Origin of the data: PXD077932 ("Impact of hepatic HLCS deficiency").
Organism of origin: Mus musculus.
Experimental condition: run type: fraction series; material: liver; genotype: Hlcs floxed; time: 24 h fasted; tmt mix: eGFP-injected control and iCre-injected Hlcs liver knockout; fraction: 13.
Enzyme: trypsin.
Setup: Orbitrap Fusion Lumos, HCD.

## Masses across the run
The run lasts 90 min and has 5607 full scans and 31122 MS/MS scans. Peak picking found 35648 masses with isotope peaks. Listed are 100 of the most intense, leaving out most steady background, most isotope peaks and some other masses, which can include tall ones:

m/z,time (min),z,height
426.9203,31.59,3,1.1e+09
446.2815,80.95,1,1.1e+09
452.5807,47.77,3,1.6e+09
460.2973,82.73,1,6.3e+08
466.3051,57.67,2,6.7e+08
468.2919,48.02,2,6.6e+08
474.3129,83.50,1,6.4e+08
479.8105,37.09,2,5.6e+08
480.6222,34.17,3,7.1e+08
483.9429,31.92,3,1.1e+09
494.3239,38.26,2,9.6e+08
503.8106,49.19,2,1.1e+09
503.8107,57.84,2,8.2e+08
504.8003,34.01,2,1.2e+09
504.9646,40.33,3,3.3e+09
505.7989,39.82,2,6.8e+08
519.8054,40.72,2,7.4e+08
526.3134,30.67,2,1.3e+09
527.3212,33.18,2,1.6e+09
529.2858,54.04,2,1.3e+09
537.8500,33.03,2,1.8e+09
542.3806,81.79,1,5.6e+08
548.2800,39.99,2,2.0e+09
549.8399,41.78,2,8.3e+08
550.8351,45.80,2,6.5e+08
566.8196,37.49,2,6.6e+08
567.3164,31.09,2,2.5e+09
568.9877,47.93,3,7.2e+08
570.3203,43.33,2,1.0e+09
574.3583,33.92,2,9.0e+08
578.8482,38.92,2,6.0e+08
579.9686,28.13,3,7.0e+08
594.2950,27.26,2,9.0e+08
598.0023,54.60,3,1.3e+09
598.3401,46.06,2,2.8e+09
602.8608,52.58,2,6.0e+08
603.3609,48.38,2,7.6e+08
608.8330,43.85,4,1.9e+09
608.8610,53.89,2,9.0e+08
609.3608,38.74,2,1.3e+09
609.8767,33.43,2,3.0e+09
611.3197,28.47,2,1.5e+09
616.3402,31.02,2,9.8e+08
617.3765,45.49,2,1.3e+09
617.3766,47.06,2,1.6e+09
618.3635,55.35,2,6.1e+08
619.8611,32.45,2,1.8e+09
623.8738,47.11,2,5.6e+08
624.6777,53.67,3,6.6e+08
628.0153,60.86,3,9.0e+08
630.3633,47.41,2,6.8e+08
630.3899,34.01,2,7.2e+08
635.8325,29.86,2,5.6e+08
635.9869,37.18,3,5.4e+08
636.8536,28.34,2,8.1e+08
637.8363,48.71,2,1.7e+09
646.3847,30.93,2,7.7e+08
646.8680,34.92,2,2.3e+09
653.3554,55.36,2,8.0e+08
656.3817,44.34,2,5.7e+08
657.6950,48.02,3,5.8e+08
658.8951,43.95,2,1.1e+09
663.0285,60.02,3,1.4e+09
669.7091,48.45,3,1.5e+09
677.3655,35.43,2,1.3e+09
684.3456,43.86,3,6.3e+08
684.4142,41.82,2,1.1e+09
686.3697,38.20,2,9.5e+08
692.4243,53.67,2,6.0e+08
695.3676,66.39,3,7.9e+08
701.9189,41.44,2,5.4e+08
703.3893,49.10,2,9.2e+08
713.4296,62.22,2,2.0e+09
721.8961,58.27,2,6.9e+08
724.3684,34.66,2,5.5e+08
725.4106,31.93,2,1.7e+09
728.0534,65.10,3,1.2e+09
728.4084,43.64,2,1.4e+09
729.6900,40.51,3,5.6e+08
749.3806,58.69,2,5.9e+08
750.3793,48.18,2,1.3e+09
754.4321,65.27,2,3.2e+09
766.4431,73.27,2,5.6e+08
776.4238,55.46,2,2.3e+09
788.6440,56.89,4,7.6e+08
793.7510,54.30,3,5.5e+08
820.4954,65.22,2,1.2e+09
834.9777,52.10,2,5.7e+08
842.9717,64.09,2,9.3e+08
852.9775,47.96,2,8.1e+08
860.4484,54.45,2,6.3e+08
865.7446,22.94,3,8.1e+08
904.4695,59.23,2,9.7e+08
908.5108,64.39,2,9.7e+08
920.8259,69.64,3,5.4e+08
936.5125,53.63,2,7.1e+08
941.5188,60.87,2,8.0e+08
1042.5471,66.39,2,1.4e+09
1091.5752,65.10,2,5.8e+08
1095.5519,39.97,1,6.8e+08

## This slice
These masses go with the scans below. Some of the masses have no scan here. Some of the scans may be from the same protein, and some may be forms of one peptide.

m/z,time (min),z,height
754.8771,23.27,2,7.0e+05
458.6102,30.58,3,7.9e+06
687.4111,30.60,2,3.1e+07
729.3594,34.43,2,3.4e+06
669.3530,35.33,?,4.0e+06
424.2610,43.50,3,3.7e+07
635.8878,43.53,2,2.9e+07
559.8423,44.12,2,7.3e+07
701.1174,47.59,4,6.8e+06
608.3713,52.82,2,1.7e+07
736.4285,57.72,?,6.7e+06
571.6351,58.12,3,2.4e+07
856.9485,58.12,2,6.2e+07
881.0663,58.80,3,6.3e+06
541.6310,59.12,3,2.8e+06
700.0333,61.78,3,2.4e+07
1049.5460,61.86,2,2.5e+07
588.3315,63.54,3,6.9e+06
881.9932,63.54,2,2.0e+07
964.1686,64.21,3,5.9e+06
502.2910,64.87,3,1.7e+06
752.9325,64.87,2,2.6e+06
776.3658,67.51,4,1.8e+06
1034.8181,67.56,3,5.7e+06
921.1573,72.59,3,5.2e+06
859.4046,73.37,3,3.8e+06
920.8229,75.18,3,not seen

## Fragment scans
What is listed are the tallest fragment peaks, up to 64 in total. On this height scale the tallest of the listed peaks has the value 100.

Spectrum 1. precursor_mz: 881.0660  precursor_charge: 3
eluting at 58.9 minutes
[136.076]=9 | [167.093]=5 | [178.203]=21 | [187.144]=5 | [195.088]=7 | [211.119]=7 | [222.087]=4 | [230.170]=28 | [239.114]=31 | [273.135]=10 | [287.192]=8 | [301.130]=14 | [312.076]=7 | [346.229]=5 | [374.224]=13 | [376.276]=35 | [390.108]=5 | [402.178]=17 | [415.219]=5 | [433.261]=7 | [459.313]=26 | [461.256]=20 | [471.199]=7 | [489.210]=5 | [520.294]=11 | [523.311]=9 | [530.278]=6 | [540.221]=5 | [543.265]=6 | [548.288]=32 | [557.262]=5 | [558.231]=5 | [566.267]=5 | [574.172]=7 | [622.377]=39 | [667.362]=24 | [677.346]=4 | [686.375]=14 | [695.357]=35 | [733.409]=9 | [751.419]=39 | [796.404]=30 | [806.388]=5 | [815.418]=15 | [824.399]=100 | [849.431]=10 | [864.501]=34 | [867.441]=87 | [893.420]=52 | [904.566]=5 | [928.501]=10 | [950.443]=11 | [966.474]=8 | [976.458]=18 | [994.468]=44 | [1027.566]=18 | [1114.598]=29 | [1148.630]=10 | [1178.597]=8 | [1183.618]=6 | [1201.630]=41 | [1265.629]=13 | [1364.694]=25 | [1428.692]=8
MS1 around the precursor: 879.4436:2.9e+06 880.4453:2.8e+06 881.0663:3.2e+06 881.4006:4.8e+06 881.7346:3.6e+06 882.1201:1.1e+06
Peaks accounted for: 376.276: y1, 523.311: y2, 686.375: y3, 815.418: y4, 928.501: y5, 1178.597: y7, 1265.629: y8, 1428.692: y9, 287.192: b1, 374.224: b2, 461.256: b3, 548.288: b4, 695.357: b5, 824.399: b6, 459.313: y2-64, 622.377: y3-64, 751.419: y4-64, 864.501: y5-64, 1027.566: y6-64, 1114.598: y7-64, 1201.630: y8-64, 1364.694: y9-64, 530.278: b4-18, 677.346: b5-18, 806.388: b6-18, 346.229: a2, 433.261: a3, 520.294: a4, 667.362: a5, 796.404: a6, 390.108: int C(triox)TH, 402.178: int THY, 489.210: int THYS, 136.076: imm. Y, 230.170: intact tag
Sequences that fit: {"(tmt)-GSSSFEC(triox)THYSSYLEYM(ox)K(tmt)": "85%"}
Protein: Catechol O-methyltransferase (Comt, O88587)

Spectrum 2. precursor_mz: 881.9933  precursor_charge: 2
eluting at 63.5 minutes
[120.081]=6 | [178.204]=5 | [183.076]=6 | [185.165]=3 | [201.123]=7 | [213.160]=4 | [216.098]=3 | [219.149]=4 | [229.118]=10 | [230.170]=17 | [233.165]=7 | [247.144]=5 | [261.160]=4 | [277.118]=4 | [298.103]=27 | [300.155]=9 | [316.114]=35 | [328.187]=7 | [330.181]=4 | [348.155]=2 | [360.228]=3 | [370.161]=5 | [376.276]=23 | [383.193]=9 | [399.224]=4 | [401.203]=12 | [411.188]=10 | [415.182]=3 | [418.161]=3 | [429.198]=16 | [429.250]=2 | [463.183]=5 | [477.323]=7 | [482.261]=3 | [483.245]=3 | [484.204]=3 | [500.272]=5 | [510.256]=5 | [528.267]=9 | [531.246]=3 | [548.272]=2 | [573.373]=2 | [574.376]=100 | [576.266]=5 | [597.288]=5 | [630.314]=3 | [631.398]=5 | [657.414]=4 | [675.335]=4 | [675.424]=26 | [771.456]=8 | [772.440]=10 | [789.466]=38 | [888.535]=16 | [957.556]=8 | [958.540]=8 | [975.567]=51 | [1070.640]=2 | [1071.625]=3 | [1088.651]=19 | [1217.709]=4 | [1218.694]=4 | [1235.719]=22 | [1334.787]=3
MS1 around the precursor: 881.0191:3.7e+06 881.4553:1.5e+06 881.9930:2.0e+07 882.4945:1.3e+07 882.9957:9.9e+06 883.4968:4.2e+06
Peaks accounted for: 376.276: y1, 477.323: y2, 574.376: y3, 675.424: y4, 789.466: y5, 888.535: y6, 975.567: y7, 1088.651: y8, 1235.719: y9, 1334.787: y10, 316.114: b3, 429.198: b4, 528.267: b5, 675.335: b6, 657.414: y4-18, 771.456: y5-18, 772.440: y5-17, 957.556: y7-18, 958.540: y7-17, 1070.640: y8-18, 1071.625: y8-17, 1217.709: y9-18, 1218.694: y9-17, 183.076: b2-18, 298.103: b3-18, 411.188: b4-18, 510.256: b5-18, 401.203: a4, 500.272: a5, 185.165: int LV-28, 201.123: int IS, 213.160: int LV, 216.098: int NT, 219.149: int VF-28, 229.118: int DL, 233.165: int FI-28, 247.144: int VF, 261.160: int FI, 300.155: int ADL, 328.187: int DLV, 360.228: int LVF, 399.224: int ADLV, 120.081: imm. F, 230.170: intact tag
Sequences that fit: {"EADLVFISVNTPTK(tmt)": "99%"}
Protein: UDP-glucose 6-dehydrogenase (Ugdh, O70475)

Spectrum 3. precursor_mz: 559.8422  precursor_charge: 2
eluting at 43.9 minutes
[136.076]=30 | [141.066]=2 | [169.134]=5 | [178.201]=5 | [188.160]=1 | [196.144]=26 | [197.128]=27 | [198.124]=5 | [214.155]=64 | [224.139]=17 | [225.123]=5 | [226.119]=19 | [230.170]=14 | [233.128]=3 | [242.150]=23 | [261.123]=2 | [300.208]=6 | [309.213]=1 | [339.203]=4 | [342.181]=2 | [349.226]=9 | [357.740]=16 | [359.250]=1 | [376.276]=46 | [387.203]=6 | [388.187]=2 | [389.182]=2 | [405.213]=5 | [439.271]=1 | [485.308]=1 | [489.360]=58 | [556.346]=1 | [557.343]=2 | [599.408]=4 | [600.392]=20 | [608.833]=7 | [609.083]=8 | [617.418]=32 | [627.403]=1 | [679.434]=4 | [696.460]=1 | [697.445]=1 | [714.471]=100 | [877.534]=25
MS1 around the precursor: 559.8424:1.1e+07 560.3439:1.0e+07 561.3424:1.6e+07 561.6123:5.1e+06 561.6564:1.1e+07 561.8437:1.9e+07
Peaks accounted for: 376.276: y1, 489.360: y2, 617.418: y3, 714.471: y4, 357.740: y4^2, 877.534: y5, 439.271: y5^2, 242.150: b2, 405.213: b3, 359.250: y1-17, 599.408: y3-18, 600.392: y3-17, 696.460: y4-18, 697.445: y4-17, 349.226: y4-17^2, 224.139: b2-18, 225.123: b2-17, 387.203: b3-18, 388.187: b3-17, 214.155: a2, 198.124: int PQ-28, 226.119: int PQ, 233.128: int YP-28, 261.123: int YP, 339.203: int PQL, 389.182: int YPQ, 136.076: imm. Y, 230.170: intact tag
Sequences that fit: {"QIYPQLK(tmt)": "99%"}
Protein: 3-hydroxyisobutyryl-CoA hydrolase, mitochondrial (Hibch, Q8QZS1)

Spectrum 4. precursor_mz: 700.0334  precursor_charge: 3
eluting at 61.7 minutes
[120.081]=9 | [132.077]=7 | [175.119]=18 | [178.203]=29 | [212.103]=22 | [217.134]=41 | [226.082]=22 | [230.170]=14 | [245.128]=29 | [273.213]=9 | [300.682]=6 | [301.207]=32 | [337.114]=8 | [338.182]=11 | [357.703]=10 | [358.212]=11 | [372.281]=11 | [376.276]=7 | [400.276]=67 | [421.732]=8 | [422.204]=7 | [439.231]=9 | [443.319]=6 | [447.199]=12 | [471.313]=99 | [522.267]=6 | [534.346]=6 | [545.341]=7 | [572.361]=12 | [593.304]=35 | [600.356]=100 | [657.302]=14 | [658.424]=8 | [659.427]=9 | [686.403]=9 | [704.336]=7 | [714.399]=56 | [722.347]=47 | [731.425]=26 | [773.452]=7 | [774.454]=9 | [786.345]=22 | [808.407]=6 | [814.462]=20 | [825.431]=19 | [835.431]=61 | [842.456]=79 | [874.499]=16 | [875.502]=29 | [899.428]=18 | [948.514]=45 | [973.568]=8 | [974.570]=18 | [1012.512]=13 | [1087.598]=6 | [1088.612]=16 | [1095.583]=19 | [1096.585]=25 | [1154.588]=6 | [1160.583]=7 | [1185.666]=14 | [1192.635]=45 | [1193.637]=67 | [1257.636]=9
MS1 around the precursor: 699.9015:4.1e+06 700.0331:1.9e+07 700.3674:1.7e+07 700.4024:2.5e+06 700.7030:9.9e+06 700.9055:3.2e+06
Peaks accounted for: 175.119: y1, 338.182: y2, 439.231: y3, 657.302: y5, 786.345: y6, 899.428: y7, 1012.512: y8, 301.207: b1, 400.276: b2, 471.313: b3, 600.356: b4, 714.399: b5, 842.456: b6, 422.204: y3-17, 522.267: y4-64, 593.304: y5-64, 722.347: y6-64, 835.431: y7-64, 948.514: y8-64, 1095.583: y9-64, 1192.635: y10-64, 825.431: b6-17, 273.213: a1, 372.281: a2, 443.319: a3, 572.361: a4, 686.403: a5, 814.462: a6, 217.134: int PF-28, 245.128: int PF, 358.212: int PFL, 120.081: imm. F, 230.170: intact tag
Sequences that fit: {"(tmt)-AVAENQPFLIEAM(ox)TYR": "99%"}
Protein: 2-oxoisovalerate dehydrogenase subunit alpha, mitochondrial (Bckdha, P50136)

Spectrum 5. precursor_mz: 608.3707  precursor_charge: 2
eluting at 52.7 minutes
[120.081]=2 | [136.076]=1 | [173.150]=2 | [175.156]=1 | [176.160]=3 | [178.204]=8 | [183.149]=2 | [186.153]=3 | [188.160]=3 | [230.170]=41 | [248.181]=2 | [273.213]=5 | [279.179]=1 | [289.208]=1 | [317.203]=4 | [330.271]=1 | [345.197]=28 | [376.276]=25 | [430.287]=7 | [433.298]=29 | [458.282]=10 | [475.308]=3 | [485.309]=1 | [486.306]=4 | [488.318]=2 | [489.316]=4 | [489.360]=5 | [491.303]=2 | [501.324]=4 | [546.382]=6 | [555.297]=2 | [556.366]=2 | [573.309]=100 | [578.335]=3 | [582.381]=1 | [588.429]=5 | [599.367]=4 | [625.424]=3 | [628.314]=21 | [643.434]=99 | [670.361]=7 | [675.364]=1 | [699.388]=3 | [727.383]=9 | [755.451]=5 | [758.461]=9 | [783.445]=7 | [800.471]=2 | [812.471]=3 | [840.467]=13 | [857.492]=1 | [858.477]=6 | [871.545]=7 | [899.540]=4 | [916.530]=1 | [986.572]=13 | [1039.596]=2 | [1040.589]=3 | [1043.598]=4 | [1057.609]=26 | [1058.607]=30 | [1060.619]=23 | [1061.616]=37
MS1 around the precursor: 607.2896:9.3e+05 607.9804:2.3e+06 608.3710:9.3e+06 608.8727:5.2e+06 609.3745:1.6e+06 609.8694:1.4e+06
Peaks accounted for: 376.276: y1, 433.298: y2, 546.382: y3, 643.434: y4, 758.461: y5, 871.545: y6, 345.197: b1, 458.282: b2, 573.309: b3, 670.361: b4, 783.445: b5, 840.467: b6, 625.424: y4-18, 555.297: b3-18, 317.203: a1, 430.287: a2, 755.451: a5, 812.471: a6, 599.367: precursor-18^2, 230.170: intact tag
Sequences that fit: {"(tmt)-DLDPIGK(tmt)": "99%"}
Protein: Programmed cell death 6-interacting protein (Pdcd6ip, Q9WU78)

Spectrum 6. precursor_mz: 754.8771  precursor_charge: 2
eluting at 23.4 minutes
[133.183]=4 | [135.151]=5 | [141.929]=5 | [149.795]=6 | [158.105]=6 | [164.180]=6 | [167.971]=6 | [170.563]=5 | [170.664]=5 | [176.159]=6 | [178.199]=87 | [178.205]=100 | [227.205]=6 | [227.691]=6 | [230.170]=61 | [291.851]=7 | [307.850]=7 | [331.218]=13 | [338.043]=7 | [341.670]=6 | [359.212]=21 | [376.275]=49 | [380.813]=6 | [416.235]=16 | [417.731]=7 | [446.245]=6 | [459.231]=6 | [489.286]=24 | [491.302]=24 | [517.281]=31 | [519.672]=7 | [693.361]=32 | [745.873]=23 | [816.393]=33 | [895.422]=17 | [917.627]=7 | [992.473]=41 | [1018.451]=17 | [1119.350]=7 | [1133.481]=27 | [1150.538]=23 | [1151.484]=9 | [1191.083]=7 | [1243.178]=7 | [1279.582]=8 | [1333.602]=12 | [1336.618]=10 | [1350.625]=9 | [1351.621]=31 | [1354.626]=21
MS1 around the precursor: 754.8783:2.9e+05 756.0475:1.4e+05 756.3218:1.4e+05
Peaks accounted for: 376.275: y1, 491.302: y2, 693.361: y4, 895.422: y6, 992.473: y7, 1150.538: y9, 359.212: b1, 416.235: b2, 517.281: b3, 816.393: b6, 1018.451: b8, 1133.481: b9, 331.218: a1, 489.286: a3, 745.873: precursor-18^2, 230.170: intact tag
Sequences that fit: {"(tmt)-EGTPSDSDDK(tmt)": "99%"}
Protein: Chloride channel protein 2 (Clcn2, Q9R0A1)

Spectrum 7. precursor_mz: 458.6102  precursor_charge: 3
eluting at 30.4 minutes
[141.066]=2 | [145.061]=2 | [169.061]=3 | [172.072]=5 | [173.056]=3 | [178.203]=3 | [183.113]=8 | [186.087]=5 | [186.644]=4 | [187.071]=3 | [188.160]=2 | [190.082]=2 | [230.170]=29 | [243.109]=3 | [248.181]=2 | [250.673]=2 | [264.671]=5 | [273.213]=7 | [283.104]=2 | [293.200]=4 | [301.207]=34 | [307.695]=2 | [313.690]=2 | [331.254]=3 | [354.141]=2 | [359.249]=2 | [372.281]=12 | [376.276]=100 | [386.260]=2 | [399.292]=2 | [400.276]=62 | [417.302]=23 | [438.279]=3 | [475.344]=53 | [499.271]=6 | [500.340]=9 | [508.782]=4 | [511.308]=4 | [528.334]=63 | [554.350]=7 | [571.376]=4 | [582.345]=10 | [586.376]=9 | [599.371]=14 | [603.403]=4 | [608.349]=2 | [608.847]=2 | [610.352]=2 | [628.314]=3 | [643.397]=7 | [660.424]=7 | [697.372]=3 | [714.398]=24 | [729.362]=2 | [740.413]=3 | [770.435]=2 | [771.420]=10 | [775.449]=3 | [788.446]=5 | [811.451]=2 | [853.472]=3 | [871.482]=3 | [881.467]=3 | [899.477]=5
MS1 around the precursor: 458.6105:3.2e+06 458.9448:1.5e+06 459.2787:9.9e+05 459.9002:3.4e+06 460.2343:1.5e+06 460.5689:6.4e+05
Peaks accounted for: 376.276: y1, 475.344: y2, 603.403: y3, 660.424: y4, 775.449: y5, 301.207: b1, 400.276: b2, 528.334: b3, 599.371: b4, 714.398: b5, 771.420: b6, 899.477: b7, 359.249: y1-17, 586.376: y3-17, 643.397: y4-17, 511.308: b3-17, 582.345: b4-17, 697.372: b5-17, 881.467: b7-18, 273.213: a1, 372.281: a2, 500.340: a3, 571.376: a4, 871.482: a7, 145.061: int DG-28, 173.056: int DG, 186.087: int GQ, 187.071: int AD, 230.170: intact tag
Sequences that fit: {"(tmt)-AVQADGQVK(tmt)": "99%"}
Protein: Programmed cell death 6-interacting protein (Pdcd6ip, Q9WU78)

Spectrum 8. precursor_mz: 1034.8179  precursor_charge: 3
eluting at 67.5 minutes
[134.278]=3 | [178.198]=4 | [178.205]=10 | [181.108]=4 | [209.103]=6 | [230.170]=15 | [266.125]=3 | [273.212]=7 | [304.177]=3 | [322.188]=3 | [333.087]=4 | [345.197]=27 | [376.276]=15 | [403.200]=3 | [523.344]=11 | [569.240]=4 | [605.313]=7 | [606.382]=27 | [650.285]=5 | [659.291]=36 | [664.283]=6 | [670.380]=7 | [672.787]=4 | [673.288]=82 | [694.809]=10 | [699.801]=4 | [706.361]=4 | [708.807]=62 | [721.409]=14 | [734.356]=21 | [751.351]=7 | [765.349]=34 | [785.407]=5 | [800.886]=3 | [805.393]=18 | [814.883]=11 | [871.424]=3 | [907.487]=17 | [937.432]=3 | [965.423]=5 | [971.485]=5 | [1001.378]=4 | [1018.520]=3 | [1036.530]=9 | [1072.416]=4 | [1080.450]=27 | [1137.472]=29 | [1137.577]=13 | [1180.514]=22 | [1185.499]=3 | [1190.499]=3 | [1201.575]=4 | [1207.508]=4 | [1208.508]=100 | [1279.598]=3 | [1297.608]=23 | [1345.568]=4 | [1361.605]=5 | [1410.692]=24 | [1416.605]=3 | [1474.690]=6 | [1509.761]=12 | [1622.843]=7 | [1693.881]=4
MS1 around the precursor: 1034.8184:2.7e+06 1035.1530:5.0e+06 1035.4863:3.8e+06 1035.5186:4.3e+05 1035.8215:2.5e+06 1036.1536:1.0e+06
Peaks accounted for: 376.276: y1, 523.344: y2, 670.380: y3, 785.407: y4, 971.485: y5, 1201.575: y7, 1361.605: y8, 1474.690: y9, 345.197: b1, 605.313: b3, 734.356: b4, 805.393: b5, 965.423: b6, 1080.450: b7, 1137.472: b8, 1208.508: b9, 1345.568: b10, 673.288: b10^2, 1416.605: b11, 708.807: b11^2, 765.349: b12^2, 814.883: b13^2, 871.424: b14^2, 606.382: y3-64, 721.409: y4-64, 907.487: y5-64, 1036.530: y6-64, 1137.577: y7-64, 1297.608: y8-64, 672.787: y8-17^2, 1410.692: y9-64, 1509.761: y10-64, 1622.843: y11-64, 1693.881: y12-64, 1190.499: b9-18, 664.283: b10-18^2, 699.801: b11-18^2, 706.361: a4, 937.432: a6, 1180.514: a9, 181.108: int AH-28, 209.103: int AH, 266.125: int GAH, 322.188: int HAL, 333.087: int C(cam)DG, 230.170: intact tag
Sequences that fit: {"(tmt)-DPYEAC(cam)DGAHALVIC(cam)TEWDM(ox)FK(tmt)": "99%"}
Protein: UDP-glucose 6-dehydrogenase (Ugdh, O70475)

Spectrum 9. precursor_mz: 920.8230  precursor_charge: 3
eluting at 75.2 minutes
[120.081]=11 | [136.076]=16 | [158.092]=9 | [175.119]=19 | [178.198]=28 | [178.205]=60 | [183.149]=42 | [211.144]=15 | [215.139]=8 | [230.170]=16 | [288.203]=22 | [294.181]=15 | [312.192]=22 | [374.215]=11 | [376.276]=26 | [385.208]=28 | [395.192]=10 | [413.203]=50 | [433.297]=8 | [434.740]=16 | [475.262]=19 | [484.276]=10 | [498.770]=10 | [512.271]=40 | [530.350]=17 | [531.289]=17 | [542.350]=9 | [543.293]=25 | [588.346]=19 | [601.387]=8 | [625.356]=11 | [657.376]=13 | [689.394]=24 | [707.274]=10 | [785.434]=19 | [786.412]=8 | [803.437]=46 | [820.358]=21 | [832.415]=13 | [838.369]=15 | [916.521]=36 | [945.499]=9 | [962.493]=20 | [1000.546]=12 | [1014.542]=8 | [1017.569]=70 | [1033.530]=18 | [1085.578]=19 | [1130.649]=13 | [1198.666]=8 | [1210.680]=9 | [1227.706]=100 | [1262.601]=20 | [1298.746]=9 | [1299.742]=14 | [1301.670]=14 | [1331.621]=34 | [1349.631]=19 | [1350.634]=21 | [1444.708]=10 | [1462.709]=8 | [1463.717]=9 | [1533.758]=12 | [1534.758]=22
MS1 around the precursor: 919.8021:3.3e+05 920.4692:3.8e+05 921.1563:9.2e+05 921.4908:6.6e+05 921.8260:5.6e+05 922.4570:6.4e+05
Peaks accounted for: 175.119: y1, 288.203: y2, 531.289: y5, 542.350: b4, 657.376: b5, 785.434: b6, 1014.542: b8, 1085.578: b9, 1198.666: b10, 158.092: y1-17, 136.076: imm. Y, 230.170: intact tag
Sequences that fit: {"(tmt)-GLAADQTQALYVGDAILSVNGADLR": "85%"}
Protein: Beta-1-syntrophin (Sntb1, Q99L88)

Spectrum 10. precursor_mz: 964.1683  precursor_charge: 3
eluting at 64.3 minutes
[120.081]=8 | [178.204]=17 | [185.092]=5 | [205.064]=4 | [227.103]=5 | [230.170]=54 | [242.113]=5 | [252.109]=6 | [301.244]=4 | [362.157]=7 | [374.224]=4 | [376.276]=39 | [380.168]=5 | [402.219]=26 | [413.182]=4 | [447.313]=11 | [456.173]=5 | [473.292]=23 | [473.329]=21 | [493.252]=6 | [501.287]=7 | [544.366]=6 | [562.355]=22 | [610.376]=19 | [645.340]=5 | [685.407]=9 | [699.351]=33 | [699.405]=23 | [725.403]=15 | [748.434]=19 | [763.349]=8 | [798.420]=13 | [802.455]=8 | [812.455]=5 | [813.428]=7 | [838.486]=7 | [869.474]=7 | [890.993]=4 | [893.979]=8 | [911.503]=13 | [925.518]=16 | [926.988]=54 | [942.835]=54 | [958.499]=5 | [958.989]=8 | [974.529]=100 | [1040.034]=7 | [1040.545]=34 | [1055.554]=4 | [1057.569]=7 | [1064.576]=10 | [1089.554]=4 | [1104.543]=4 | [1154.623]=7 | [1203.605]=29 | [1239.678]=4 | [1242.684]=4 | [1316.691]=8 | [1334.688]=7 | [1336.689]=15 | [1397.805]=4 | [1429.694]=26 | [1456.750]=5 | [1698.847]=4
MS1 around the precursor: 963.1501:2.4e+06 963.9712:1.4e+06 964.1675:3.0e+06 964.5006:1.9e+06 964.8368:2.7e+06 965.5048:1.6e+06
Peaks accounted for: 376.276: y1, 562.355: y2, 748.434: y3, 974.529: y5, 1089.554: y6, 1203.605: y7, 1429.694: y9, 893.979: y10^2, 958.499: y11^2, 1064.576: y13^2, 402.219: b2, 501.287: b3, 763.349: b5, 1104.543: b8, 958.989: b13^2, 699.351: b5-64, 798.420: b6-64, 911.503: b7-64, 1040.545: b8-64, 1397.805: b9-64, 374.224: a2, 473.292: a3, 942.835: precursor-64^3, 413.182: int PEW, 456.173: int PEND, 230.170: intact tag
Sequences that fit: {"(tmt)-GDVM(ox)DVIEK(tmt)PENDPEWWK(tmt)": "99%"}
Protein: SH2/SH3 adapter protein Nck1 (Nck1, Q99M51)

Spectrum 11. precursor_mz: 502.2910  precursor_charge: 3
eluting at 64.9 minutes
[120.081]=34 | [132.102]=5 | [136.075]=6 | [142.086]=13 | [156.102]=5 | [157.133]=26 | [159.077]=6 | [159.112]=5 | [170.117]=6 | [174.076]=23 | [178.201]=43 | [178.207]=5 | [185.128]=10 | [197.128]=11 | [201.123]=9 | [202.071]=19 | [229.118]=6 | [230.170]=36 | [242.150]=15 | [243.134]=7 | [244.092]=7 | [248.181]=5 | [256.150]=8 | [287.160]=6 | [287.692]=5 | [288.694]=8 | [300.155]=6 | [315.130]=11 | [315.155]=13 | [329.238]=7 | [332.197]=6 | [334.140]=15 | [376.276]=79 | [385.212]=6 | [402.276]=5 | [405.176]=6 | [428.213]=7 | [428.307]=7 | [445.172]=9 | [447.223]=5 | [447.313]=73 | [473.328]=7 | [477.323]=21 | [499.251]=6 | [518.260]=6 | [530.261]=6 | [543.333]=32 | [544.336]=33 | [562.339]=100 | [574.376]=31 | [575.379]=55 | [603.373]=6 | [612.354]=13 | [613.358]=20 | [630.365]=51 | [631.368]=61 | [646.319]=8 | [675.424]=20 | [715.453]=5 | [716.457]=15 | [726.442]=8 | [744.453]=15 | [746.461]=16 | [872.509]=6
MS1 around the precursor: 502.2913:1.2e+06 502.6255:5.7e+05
Peaks accounted for: 376.276: y1, 447.313: y2, 562.339: y3, 675.424: y4, 746.461: y5, 185.128: b2, 428.213: b4, 499.251: b5, 646.319: b6, 157.133: a2, 300.155: int AID, 315.130: int QDA, 332.197: int AFL, 334.140: int DAF, 447.223: int DAFL, 120.081: imm. F, 230.170: intact tag
Sequences that fit: {"ALQDAFLAIDAK(tmt)": "99%"}
Protein: Protein phosphatase 1G (Ppm1g, Q61074)

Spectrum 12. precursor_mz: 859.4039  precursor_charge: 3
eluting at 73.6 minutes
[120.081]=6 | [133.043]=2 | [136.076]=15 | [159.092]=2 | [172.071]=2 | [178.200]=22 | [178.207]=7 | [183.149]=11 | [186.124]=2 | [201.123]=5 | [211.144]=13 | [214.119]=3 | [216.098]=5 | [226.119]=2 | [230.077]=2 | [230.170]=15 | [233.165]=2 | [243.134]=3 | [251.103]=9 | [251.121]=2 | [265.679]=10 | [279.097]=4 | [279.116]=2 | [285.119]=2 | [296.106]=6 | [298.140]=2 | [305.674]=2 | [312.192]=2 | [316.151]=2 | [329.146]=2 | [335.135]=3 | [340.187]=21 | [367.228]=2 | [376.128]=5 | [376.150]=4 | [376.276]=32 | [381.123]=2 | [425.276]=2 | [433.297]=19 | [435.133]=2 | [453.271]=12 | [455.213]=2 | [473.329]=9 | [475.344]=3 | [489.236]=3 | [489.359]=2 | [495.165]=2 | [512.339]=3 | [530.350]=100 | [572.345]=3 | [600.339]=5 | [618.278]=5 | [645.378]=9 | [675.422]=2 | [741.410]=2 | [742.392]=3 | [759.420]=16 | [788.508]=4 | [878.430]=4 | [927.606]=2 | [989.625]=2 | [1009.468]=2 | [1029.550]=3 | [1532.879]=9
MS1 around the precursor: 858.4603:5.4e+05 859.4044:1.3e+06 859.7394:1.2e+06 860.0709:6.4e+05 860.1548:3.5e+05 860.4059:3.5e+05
Peaks accounted for: 376.276: y1, 433.297: y2, 530.350: y3, 265.679: y3^2, 645.378: y4, 759.420: y5, 1029.550: y8, 279.097: b2, 376.150: b3, 489.236: b4, 618.278: b5, 878.430: b7, 1009.468: b8, 512.339: y3-18, 741.410: y5-18, 742.392: y5-17, 251.103: a2, 172.071: int GN, 183.149: int PL-28, 186.124: int NV-28, 211.144: int PL, 214.119: int NV, 216.098: int SQ, 230.077: int ND, 243.134: int LE, 251.121: int FM-28, 279.116: int FM, 329.146: int VND, 335.135: int YGN, 340.187: int PLE, 376.128: int SQC(cam), 381.123: int C(cam)YG, 453.271: int PLEL, 495.165: int C(cam)YGN, 600.339: int PLELF, 120.081: imm. F, 133.043: imm. C(cam), 136.076: imm. Y, 230.170: intact tag
Sequences that fit: {"DYPLELFMSQC(cam)YGNVNDPGK(tmt)": "99%"}
Protein: 2-oxoisovalerate dehydrogenase subunit alpha, mitochondrial (Bckdha, P50136)

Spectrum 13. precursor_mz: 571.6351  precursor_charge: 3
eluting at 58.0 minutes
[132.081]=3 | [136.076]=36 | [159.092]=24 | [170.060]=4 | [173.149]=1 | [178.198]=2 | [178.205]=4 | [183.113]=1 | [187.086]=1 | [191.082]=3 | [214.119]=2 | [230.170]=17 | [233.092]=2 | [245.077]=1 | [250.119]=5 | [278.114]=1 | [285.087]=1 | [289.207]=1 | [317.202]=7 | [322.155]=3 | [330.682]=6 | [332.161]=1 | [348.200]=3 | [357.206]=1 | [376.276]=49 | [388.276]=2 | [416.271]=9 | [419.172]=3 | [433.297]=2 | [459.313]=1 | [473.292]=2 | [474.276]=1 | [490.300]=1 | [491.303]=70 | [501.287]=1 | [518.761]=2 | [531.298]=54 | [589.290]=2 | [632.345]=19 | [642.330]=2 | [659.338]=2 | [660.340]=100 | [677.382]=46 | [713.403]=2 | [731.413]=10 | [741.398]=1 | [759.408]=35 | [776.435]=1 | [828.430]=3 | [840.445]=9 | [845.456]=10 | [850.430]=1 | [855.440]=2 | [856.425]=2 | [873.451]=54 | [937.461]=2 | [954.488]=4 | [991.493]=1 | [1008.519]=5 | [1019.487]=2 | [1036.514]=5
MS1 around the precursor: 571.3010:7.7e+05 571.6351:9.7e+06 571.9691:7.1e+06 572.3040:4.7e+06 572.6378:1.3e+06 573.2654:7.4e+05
Peaks accounted for: 376.276: y1, 491.303: y2, 677.382: y3, 840.445: y4, 954.488: y5, 317.202: b1, 416.271: b2, 531.298: b3, 660.340: b4, 759.408: b5, 873.451: b6, 1036.514: b7, 473.292: y2-18, 474.276: y2-17, 330.682: y3-17^2, 937.461: y5-17, 642.330: b4-18, 741.398: b5-18, 855.440: b6-18, 856.425: b6-17, 1019.487: b7-17, 289.207: a1, 388.276: a2, 632.345: a4, 731.413: a5, 845.456: a6, 1008.519: a7, 214.119: int VN, 245.077: int DE, 250.119: int NY-28, 278.114: int NY, 136.076: imm. Y, 159.092: imm. W, 230.170: intact tag
Sequences that fit: {"(tmt)-SVDEVNYWDK(tmt)": "99%"}
Protein: 2-oxoisovalerate dehydrogenase subunit alpha, mitochondrial (Bckdha, P50136)

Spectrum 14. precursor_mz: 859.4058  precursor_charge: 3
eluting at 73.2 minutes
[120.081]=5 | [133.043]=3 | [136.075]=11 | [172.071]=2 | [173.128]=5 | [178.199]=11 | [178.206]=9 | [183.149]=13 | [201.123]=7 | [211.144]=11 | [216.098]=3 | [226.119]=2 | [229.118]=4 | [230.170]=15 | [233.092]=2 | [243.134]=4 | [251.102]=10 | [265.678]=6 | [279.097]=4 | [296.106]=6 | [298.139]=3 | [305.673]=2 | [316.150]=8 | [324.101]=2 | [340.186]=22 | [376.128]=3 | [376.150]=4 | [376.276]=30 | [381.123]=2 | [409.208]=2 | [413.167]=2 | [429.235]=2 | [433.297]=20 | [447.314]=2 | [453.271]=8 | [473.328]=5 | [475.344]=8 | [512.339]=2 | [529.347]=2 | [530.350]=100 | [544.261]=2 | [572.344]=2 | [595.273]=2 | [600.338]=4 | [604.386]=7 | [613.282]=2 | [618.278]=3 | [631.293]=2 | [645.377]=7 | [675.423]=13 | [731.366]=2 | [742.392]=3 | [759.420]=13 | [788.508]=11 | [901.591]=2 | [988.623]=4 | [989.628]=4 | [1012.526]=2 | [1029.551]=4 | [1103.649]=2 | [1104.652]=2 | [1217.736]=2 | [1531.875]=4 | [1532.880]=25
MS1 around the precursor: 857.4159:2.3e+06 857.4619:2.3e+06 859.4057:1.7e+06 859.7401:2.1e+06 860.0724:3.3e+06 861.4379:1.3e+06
Same precursor as scan 12 and at about the same time. The peaks in common include scan 12's b5, y1, y2, y3, y3^2, y4, y5 and y8.
Peaks accounted for: 376.276: y1, 433.297: y2, 530.350: y3, 265.678: y3^2, 645.377: y4, 759.420: y5, 1029.551: y8, 279.097: b2, 376.150: b3, 618.278: b5, 731.366: b6, 512.339: y3-18, 742.392: y5-17, 1012.526: y8-17, 251.102: a2, 172.071: int GN, 183.149: int PL-28, 211.144: int PL, 216.098: int SQ, 243.134: int LE, 296.106: int C(cam)Y-28, 324.101: int C(cam)Y, 340.186: int PLE, 376.128: int SQC(cam), 381.123: int C(cam)YG, 453.271: int PLEL, 600.338: int PLELF, 120.081: imm. F, 133.043: imm. C(cam), 136.075: imm. Y, 230.170: intact tag
Sequences that fit: {"DYPLELFMSQC(cam)YGNVNDPGK(tmt)": "99%"}
Protein: 2-oxoisovalerate dehydrogenase subunit alpha, mitochondrial (Bckdha, P50136)

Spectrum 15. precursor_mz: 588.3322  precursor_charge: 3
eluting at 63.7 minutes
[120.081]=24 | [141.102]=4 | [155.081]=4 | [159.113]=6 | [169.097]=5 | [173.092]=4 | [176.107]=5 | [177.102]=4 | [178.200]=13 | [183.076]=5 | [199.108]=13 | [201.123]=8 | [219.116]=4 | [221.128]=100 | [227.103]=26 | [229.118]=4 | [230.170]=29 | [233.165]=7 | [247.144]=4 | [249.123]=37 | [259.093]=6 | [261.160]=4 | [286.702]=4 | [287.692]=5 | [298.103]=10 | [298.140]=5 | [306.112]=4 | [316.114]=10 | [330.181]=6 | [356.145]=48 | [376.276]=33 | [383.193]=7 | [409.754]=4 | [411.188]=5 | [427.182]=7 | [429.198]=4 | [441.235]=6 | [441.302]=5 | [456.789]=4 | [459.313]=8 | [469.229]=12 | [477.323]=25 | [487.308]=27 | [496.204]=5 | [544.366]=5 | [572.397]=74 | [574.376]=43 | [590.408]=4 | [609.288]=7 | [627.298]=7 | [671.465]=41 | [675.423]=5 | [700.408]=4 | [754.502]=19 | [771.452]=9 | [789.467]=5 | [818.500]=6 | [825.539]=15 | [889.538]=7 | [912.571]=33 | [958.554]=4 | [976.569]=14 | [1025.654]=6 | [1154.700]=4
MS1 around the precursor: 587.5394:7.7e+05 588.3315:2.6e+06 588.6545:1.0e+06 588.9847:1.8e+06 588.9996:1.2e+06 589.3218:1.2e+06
Same neutral mass as scan 2, at another charge and at about the same time. The peaks in common include that scan's b3, b4, y1, y2, y3, y4 and y5.
Peaks accounted for: 376.276: y1, 477.323: y2, 574.376: y3, 287.692: y3^2, 675.423: y4, 789.467: y5, 316.114: b3, 429.198: b4, 459.313: y2-18, 771.452: y5-18, 183.076: b2-18, 298.103: b3-18, 411.188: b4-18, 173.092: a2, 120.081: imm. F, 230.170: intact tag
Sequences that fit: {"EADLVFISVNTPTK(tmt)": "99%"}
Protein: UDP-glucose 6-dehydrogenase (Ugdh, O70475)

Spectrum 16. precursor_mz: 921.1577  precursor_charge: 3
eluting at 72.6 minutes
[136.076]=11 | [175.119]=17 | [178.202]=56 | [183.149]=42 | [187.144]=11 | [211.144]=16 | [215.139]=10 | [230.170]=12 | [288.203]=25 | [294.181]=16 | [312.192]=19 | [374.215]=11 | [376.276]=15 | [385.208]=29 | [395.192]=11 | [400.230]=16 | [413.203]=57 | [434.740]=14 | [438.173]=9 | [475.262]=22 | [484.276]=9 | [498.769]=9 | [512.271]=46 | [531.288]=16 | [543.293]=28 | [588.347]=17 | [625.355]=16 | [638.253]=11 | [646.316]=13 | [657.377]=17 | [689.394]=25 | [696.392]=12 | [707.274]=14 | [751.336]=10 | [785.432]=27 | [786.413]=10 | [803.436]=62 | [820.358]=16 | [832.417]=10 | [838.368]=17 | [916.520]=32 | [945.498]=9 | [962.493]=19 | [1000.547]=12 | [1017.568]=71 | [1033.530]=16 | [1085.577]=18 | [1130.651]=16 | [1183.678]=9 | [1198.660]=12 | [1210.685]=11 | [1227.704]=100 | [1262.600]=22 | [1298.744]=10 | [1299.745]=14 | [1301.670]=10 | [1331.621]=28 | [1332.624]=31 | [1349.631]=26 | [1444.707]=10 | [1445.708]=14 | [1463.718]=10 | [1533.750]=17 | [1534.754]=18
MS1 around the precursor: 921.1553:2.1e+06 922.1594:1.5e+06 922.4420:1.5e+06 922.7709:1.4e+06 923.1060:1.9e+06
Compared with scan 9, this peptide measures about 1.00 Da heavier. Recurring here: that scan's b5, b6, b9, b10, y1, y2 and y5.
Peaks accounted for: 175.119: y1, 288.203: y2, 531.288: y5, 646.316: y6, 832.417: y8, 945.498: y9, 1301.670: y13, 657.377: b5, 785.432: b6, 1085.577: b9, 1198.660: b10, 136.076: imm. Y, 230.170: intact tag
Sequences that fit: {"(tmt)-GLAADQTQALYVGDAILSVN(deam)GADLR": "90%"}
Protein: Beta-1-syntrophin (Sntb1, Q99L88)

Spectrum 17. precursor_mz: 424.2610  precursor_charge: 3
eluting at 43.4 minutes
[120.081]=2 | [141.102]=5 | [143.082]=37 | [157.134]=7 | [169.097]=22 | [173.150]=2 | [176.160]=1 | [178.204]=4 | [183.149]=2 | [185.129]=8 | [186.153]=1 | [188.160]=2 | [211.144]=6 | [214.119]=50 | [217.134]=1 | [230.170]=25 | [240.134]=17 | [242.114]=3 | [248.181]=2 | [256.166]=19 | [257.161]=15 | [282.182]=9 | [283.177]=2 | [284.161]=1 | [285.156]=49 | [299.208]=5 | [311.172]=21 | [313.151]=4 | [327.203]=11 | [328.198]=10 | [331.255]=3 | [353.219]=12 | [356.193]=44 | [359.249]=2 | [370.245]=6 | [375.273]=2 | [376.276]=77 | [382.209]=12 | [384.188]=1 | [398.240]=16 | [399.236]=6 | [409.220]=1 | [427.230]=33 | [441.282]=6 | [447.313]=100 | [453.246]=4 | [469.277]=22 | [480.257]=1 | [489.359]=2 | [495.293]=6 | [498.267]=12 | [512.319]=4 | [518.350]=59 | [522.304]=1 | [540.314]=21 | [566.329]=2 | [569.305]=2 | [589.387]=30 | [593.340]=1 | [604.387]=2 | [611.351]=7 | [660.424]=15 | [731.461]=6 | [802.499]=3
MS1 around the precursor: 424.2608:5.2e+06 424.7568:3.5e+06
Peaks accounted for: 376.276: y1, 447.313: y2, 518.350: y3, 589.387: y4, 660.424: y5, 731.461: y6, 802.499: y7, 143.082: b2, 256.166: b3, 327.203: b4, 398.240: b5, 469.277: b6, 540.314: b7, 611.351: b8, 359.249: y1-17, 522.304: b7-18, 593.340: b8-18, 299.208: a4, 370.245: a5, 441.282: a6, 512.319: a7, 157.134: int AI-28, 185.129: int AI, 214.119: int AAA, 285.156: int AAAA, 230.170: intact tag
Sequences that fit: {"AAIAAAAAAAAAK(tmt)": "99%"}
Protein: Large ribosomal subunit protein eL14 (Rpl14, Q9CR57)

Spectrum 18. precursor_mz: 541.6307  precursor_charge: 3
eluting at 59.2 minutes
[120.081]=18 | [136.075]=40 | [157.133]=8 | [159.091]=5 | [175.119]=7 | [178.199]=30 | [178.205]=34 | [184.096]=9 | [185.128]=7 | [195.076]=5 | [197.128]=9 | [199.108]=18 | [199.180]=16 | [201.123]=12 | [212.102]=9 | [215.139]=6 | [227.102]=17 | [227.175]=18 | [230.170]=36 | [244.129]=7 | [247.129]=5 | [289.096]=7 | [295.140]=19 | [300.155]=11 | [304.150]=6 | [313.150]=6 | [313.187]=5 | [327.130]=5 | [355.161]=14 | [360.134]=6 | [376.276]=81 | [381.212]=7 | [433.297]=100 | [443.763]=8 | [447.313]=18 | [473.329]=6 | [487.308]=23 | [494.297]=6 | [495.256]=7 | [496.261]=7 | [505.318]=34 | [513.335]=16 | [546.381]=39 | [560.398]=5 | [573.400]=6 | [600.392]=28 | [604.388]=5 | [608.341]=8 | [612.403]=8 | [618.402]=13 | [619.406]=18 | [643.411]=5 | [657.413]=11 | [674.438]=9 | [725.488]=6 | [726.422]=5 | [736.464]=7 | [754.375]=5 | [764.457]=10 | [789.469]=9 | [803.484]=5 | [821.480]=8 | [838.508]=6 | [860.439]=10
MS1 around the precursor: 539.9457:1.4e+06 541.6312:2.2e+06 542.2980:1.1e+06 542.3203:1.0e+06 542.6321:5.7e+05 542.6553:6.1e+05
Peaks accounted for: nothing assigned
Sequences that fit: no reliable match

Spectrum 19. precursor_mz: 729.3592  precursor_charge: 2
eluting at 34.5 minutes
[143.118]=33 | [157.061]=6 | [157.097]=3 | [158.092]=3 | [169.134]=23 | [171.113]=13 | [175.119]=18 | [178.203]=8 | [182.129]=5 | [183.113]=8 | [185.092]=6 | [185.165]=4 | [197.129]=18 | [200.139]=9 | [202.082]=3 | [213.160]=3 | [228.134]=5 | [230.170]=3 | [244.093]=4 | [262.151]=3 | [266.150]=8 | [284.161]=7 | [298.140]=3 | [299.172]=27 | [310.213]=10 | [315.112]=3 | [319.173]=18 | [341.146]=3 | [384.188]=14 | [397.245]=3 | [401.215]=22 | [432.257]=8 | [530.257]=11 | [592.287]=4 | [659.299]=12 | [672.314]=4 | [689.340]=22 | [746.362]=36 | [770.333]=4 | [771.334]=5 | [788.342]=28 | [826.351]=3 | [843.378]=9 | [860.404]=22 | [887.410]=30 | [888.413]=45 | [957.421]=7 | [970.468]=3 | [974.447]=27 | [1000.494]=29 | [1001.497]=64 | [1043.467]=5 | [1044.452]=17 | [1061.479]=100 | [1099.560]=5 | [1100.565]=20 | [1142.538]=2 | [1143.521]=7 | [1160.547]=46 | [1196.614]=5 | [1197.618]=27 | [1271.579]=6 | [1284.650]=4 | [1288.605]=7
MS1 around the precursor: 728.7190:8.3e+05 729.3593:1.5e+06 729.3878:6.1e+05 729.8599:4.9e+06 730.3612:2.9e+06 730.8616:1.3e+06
Peaks accounted for: 175.119: y1, 401.215: y3, 530.257: y4, 659.299: y5, 788.342: y6, 887.410: y7, 1000.494: y8, 1099.560: y9, 1196.614: y10, 158.092: y1-17, 384.188: y3-17, 770.333: y6-18, 157.061: b2-18, 244.093: b3-18, 341.146: b4-18, 266.150: int SPV-18, 284.161: int SPV, 310.213: int PVL, 397.245: int SPVL
Sequences that fit: {"SSSPVLVEEEPER": "99%"}
Protein: Phosphatase and actin regulator 4 (Phactr4, Q501J7)

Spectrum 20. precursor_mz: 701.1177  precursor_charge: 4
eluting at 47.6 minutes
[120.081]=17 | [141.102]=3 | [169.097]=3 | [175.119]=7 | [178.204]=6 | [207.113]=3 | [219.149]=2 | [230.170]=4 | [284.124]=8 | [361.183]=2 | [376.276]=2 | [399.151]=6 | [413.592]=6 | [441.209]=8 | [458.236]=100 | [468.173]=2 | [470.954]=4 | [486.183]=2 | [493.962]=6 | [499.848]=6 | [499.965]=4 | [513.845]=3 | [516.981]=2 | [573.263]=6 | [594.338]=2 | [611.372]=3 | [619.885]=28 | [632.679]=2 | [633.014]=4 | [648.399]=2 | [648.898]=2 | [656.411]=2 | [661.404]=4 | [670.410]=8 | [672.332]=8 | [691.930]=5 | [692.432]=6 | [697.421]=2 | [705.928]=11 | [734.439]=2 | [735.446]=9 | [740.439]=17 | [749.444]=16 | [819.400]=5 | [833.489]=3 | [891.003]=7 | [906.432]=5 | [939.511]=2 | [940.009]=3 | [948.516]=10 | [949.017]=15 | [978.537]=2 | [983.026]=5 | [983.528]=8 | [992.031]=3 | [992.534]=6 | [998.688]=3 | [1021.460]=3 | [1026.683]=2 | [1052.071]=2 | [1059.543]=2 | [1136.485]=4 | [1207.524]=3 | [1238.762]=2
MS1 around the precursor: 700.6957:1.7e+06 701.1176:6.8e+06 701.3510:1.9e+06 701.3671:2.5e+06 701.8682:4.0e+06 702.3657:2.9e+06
Peaks accounted for: 175.119: y1, 361.183: y3, 458.236: y4, 573.263: y5, 672.332: y6, 819.400: y7, 906.432: y8, 1021.460: y9, 1136.485: y10, 1207.524: y11, 1026.683: b5, 513.845: b5^2, 1238.762: b7, 619.885: b7^2, 413.592: b7^3, 670.410: b8^2, 705.928: b9^2, 470.954: b9^3, 749.444: b10^2, 499.965: b10^3, 833.489: b12^2, 891.003: b13^2, 594.338: b13^3, 948.516: b14^2, 632.679: b14^3, 992.031: b15^2, 441.209: y4-17, 611.372: b7-17^2, 661.404: b8-18^2, 697.421: b9-17^2, 740.439: b10-18^2, 939.511: b14-18^2, 940.009: b14-17^2, 983.026: b15-18^2, 998.688: a5, 141.102: int PA-28, 169.097: int PA, 284.124: int PAD, 399.151: int PADD, 486.183: int PADDS, 120.081: imm. F, 230.170: intact tag, 633.014: b14^3 13C, 949.017: b14^2 13C, 983.528: b15-18^2 13C, 992.534: b15^2 13C
Sequences that fit: {"(tmt)-RK(tmt)PSVPDTASPADDSFVDPGER": "99%"}
Protein: SH2/SH3 adapter protein Nck1 (Nck1, Q99M51)

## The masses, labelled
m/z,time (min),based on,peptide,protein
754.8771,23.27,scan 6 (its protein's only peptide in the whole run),(tmt)-EGTPSDSDDK(tmt),Clcn2 (rests on one peptide)
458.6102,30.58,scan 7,(tmt)-AVQADGQVK(tmt),Pdcd6ip
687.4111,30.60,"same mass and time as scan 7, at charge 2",(tmt)-AVQADGQVK(tmt),Pdcd6ip
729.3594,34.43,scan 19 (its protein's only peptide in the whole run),SSSPVLVEEEPER,Phactr4 (rests on one peptide)
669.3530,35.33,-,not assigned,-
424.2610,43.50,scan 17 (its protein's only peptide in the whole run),AAIAAAAAAAAAK(tmt),Rpl14 (rests on one peptide)
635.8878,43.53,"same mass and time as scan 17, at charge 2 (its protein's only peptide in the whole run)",AAIAAAAAAAAAK(tmt),Rpl14 (rests on one peptide)
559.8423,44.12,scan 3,QIYPQLK(tmt),Hibch
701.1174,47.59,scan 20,(tmt)-RK(tmt)PSVPDTASPADDSFVDPGER,Nck1
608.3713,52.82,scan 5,(tmt)-DLDPIGK(tmt),Pdcd6ip
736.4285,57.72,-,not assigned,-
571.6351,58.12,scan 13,(tmt)-SVDEVNYWDK(tmt),Bckdha
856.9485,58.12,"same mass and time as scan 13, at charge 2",(tmt)-SVDEVNYWDK(tmt),Bckdha
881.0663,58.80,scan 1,(tmt)-GSSSFEC(triox)THYSSYLEYM(ox)K(tmt),Comt
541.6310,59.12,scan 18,not assigned,-
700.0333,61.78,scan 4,(tmt)-AVAENQPFLIEAM(ox)TYR,Bckdha
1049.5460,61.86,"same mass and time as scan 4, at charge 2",(tmt)-AVAENQPFLIEAM(ox)TYR,Bckdha
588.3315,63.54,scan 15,EADLVFISVNTPTK(tmt),Ugdh
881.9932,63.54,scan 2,EADLVFISVNTPTK(tmt),Ugdh
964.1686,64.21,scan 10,(tmt)-GDVM(ox)DVIEK(tmt)PENDPEWWK(tmt),Nck1
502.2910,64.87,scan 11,ALQDAFLAIDAK(tmt),Ppm1g
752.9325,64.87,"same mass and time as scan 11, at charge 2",ALQDAFLAIDAK(tmt),Ppm1g
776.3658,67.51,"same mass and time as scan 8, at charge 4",(tmt)-DPYEAC(cam)DGAHALVIC(cam)TEWDM(ox)FK(tmt),Ugdh
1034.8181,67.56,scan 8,(tmt)-DPYEAC(cam)DGAHALVIC(cam)TEWDM(ox)FK(tmt),Ugdh
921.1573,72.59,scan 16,(tmt)-GLAADQTQALYVGDAILSVN(deam)GADLR,Sntb1
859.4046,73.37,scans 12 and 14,DYPLELFMSQC(cam)YGNVNDPGK(tmt),Bckdha
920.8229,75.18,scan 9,(tmt)-GLAADQTQALYVGDAILSVNGADLR,Sntb1

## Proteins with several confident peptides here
- Scans 2, 8 and 15: 2 peptides of UDP-glucose 6-dehydrogenase (Ugdh, O70475). These scans cover residues 81-94 and 400-421 of its 493 residues.
- Scans 4, 12, 13 and 14: 3 peptides of 2-oxoisovalerate dehydrogenase subunit alpha, mitochondrial (Bckdha, P50136). These scans cover residues 165-184, 314-329 and 344-353 of its 442 residues.
- Scans 5 and 7: 2 peptides of Programmed cell death 6-interacting protein (Pdcd6ip, Q9WU78). These scans cover residues 328-334 and 502-510 of its 869 residues.
- Scans 10 and 20: 2 peptides of SH2/SH3 adapter protein Nck1 (Nck1, Q99M51). These scans cover residues 82-103 and 214-231 of its 377 residues.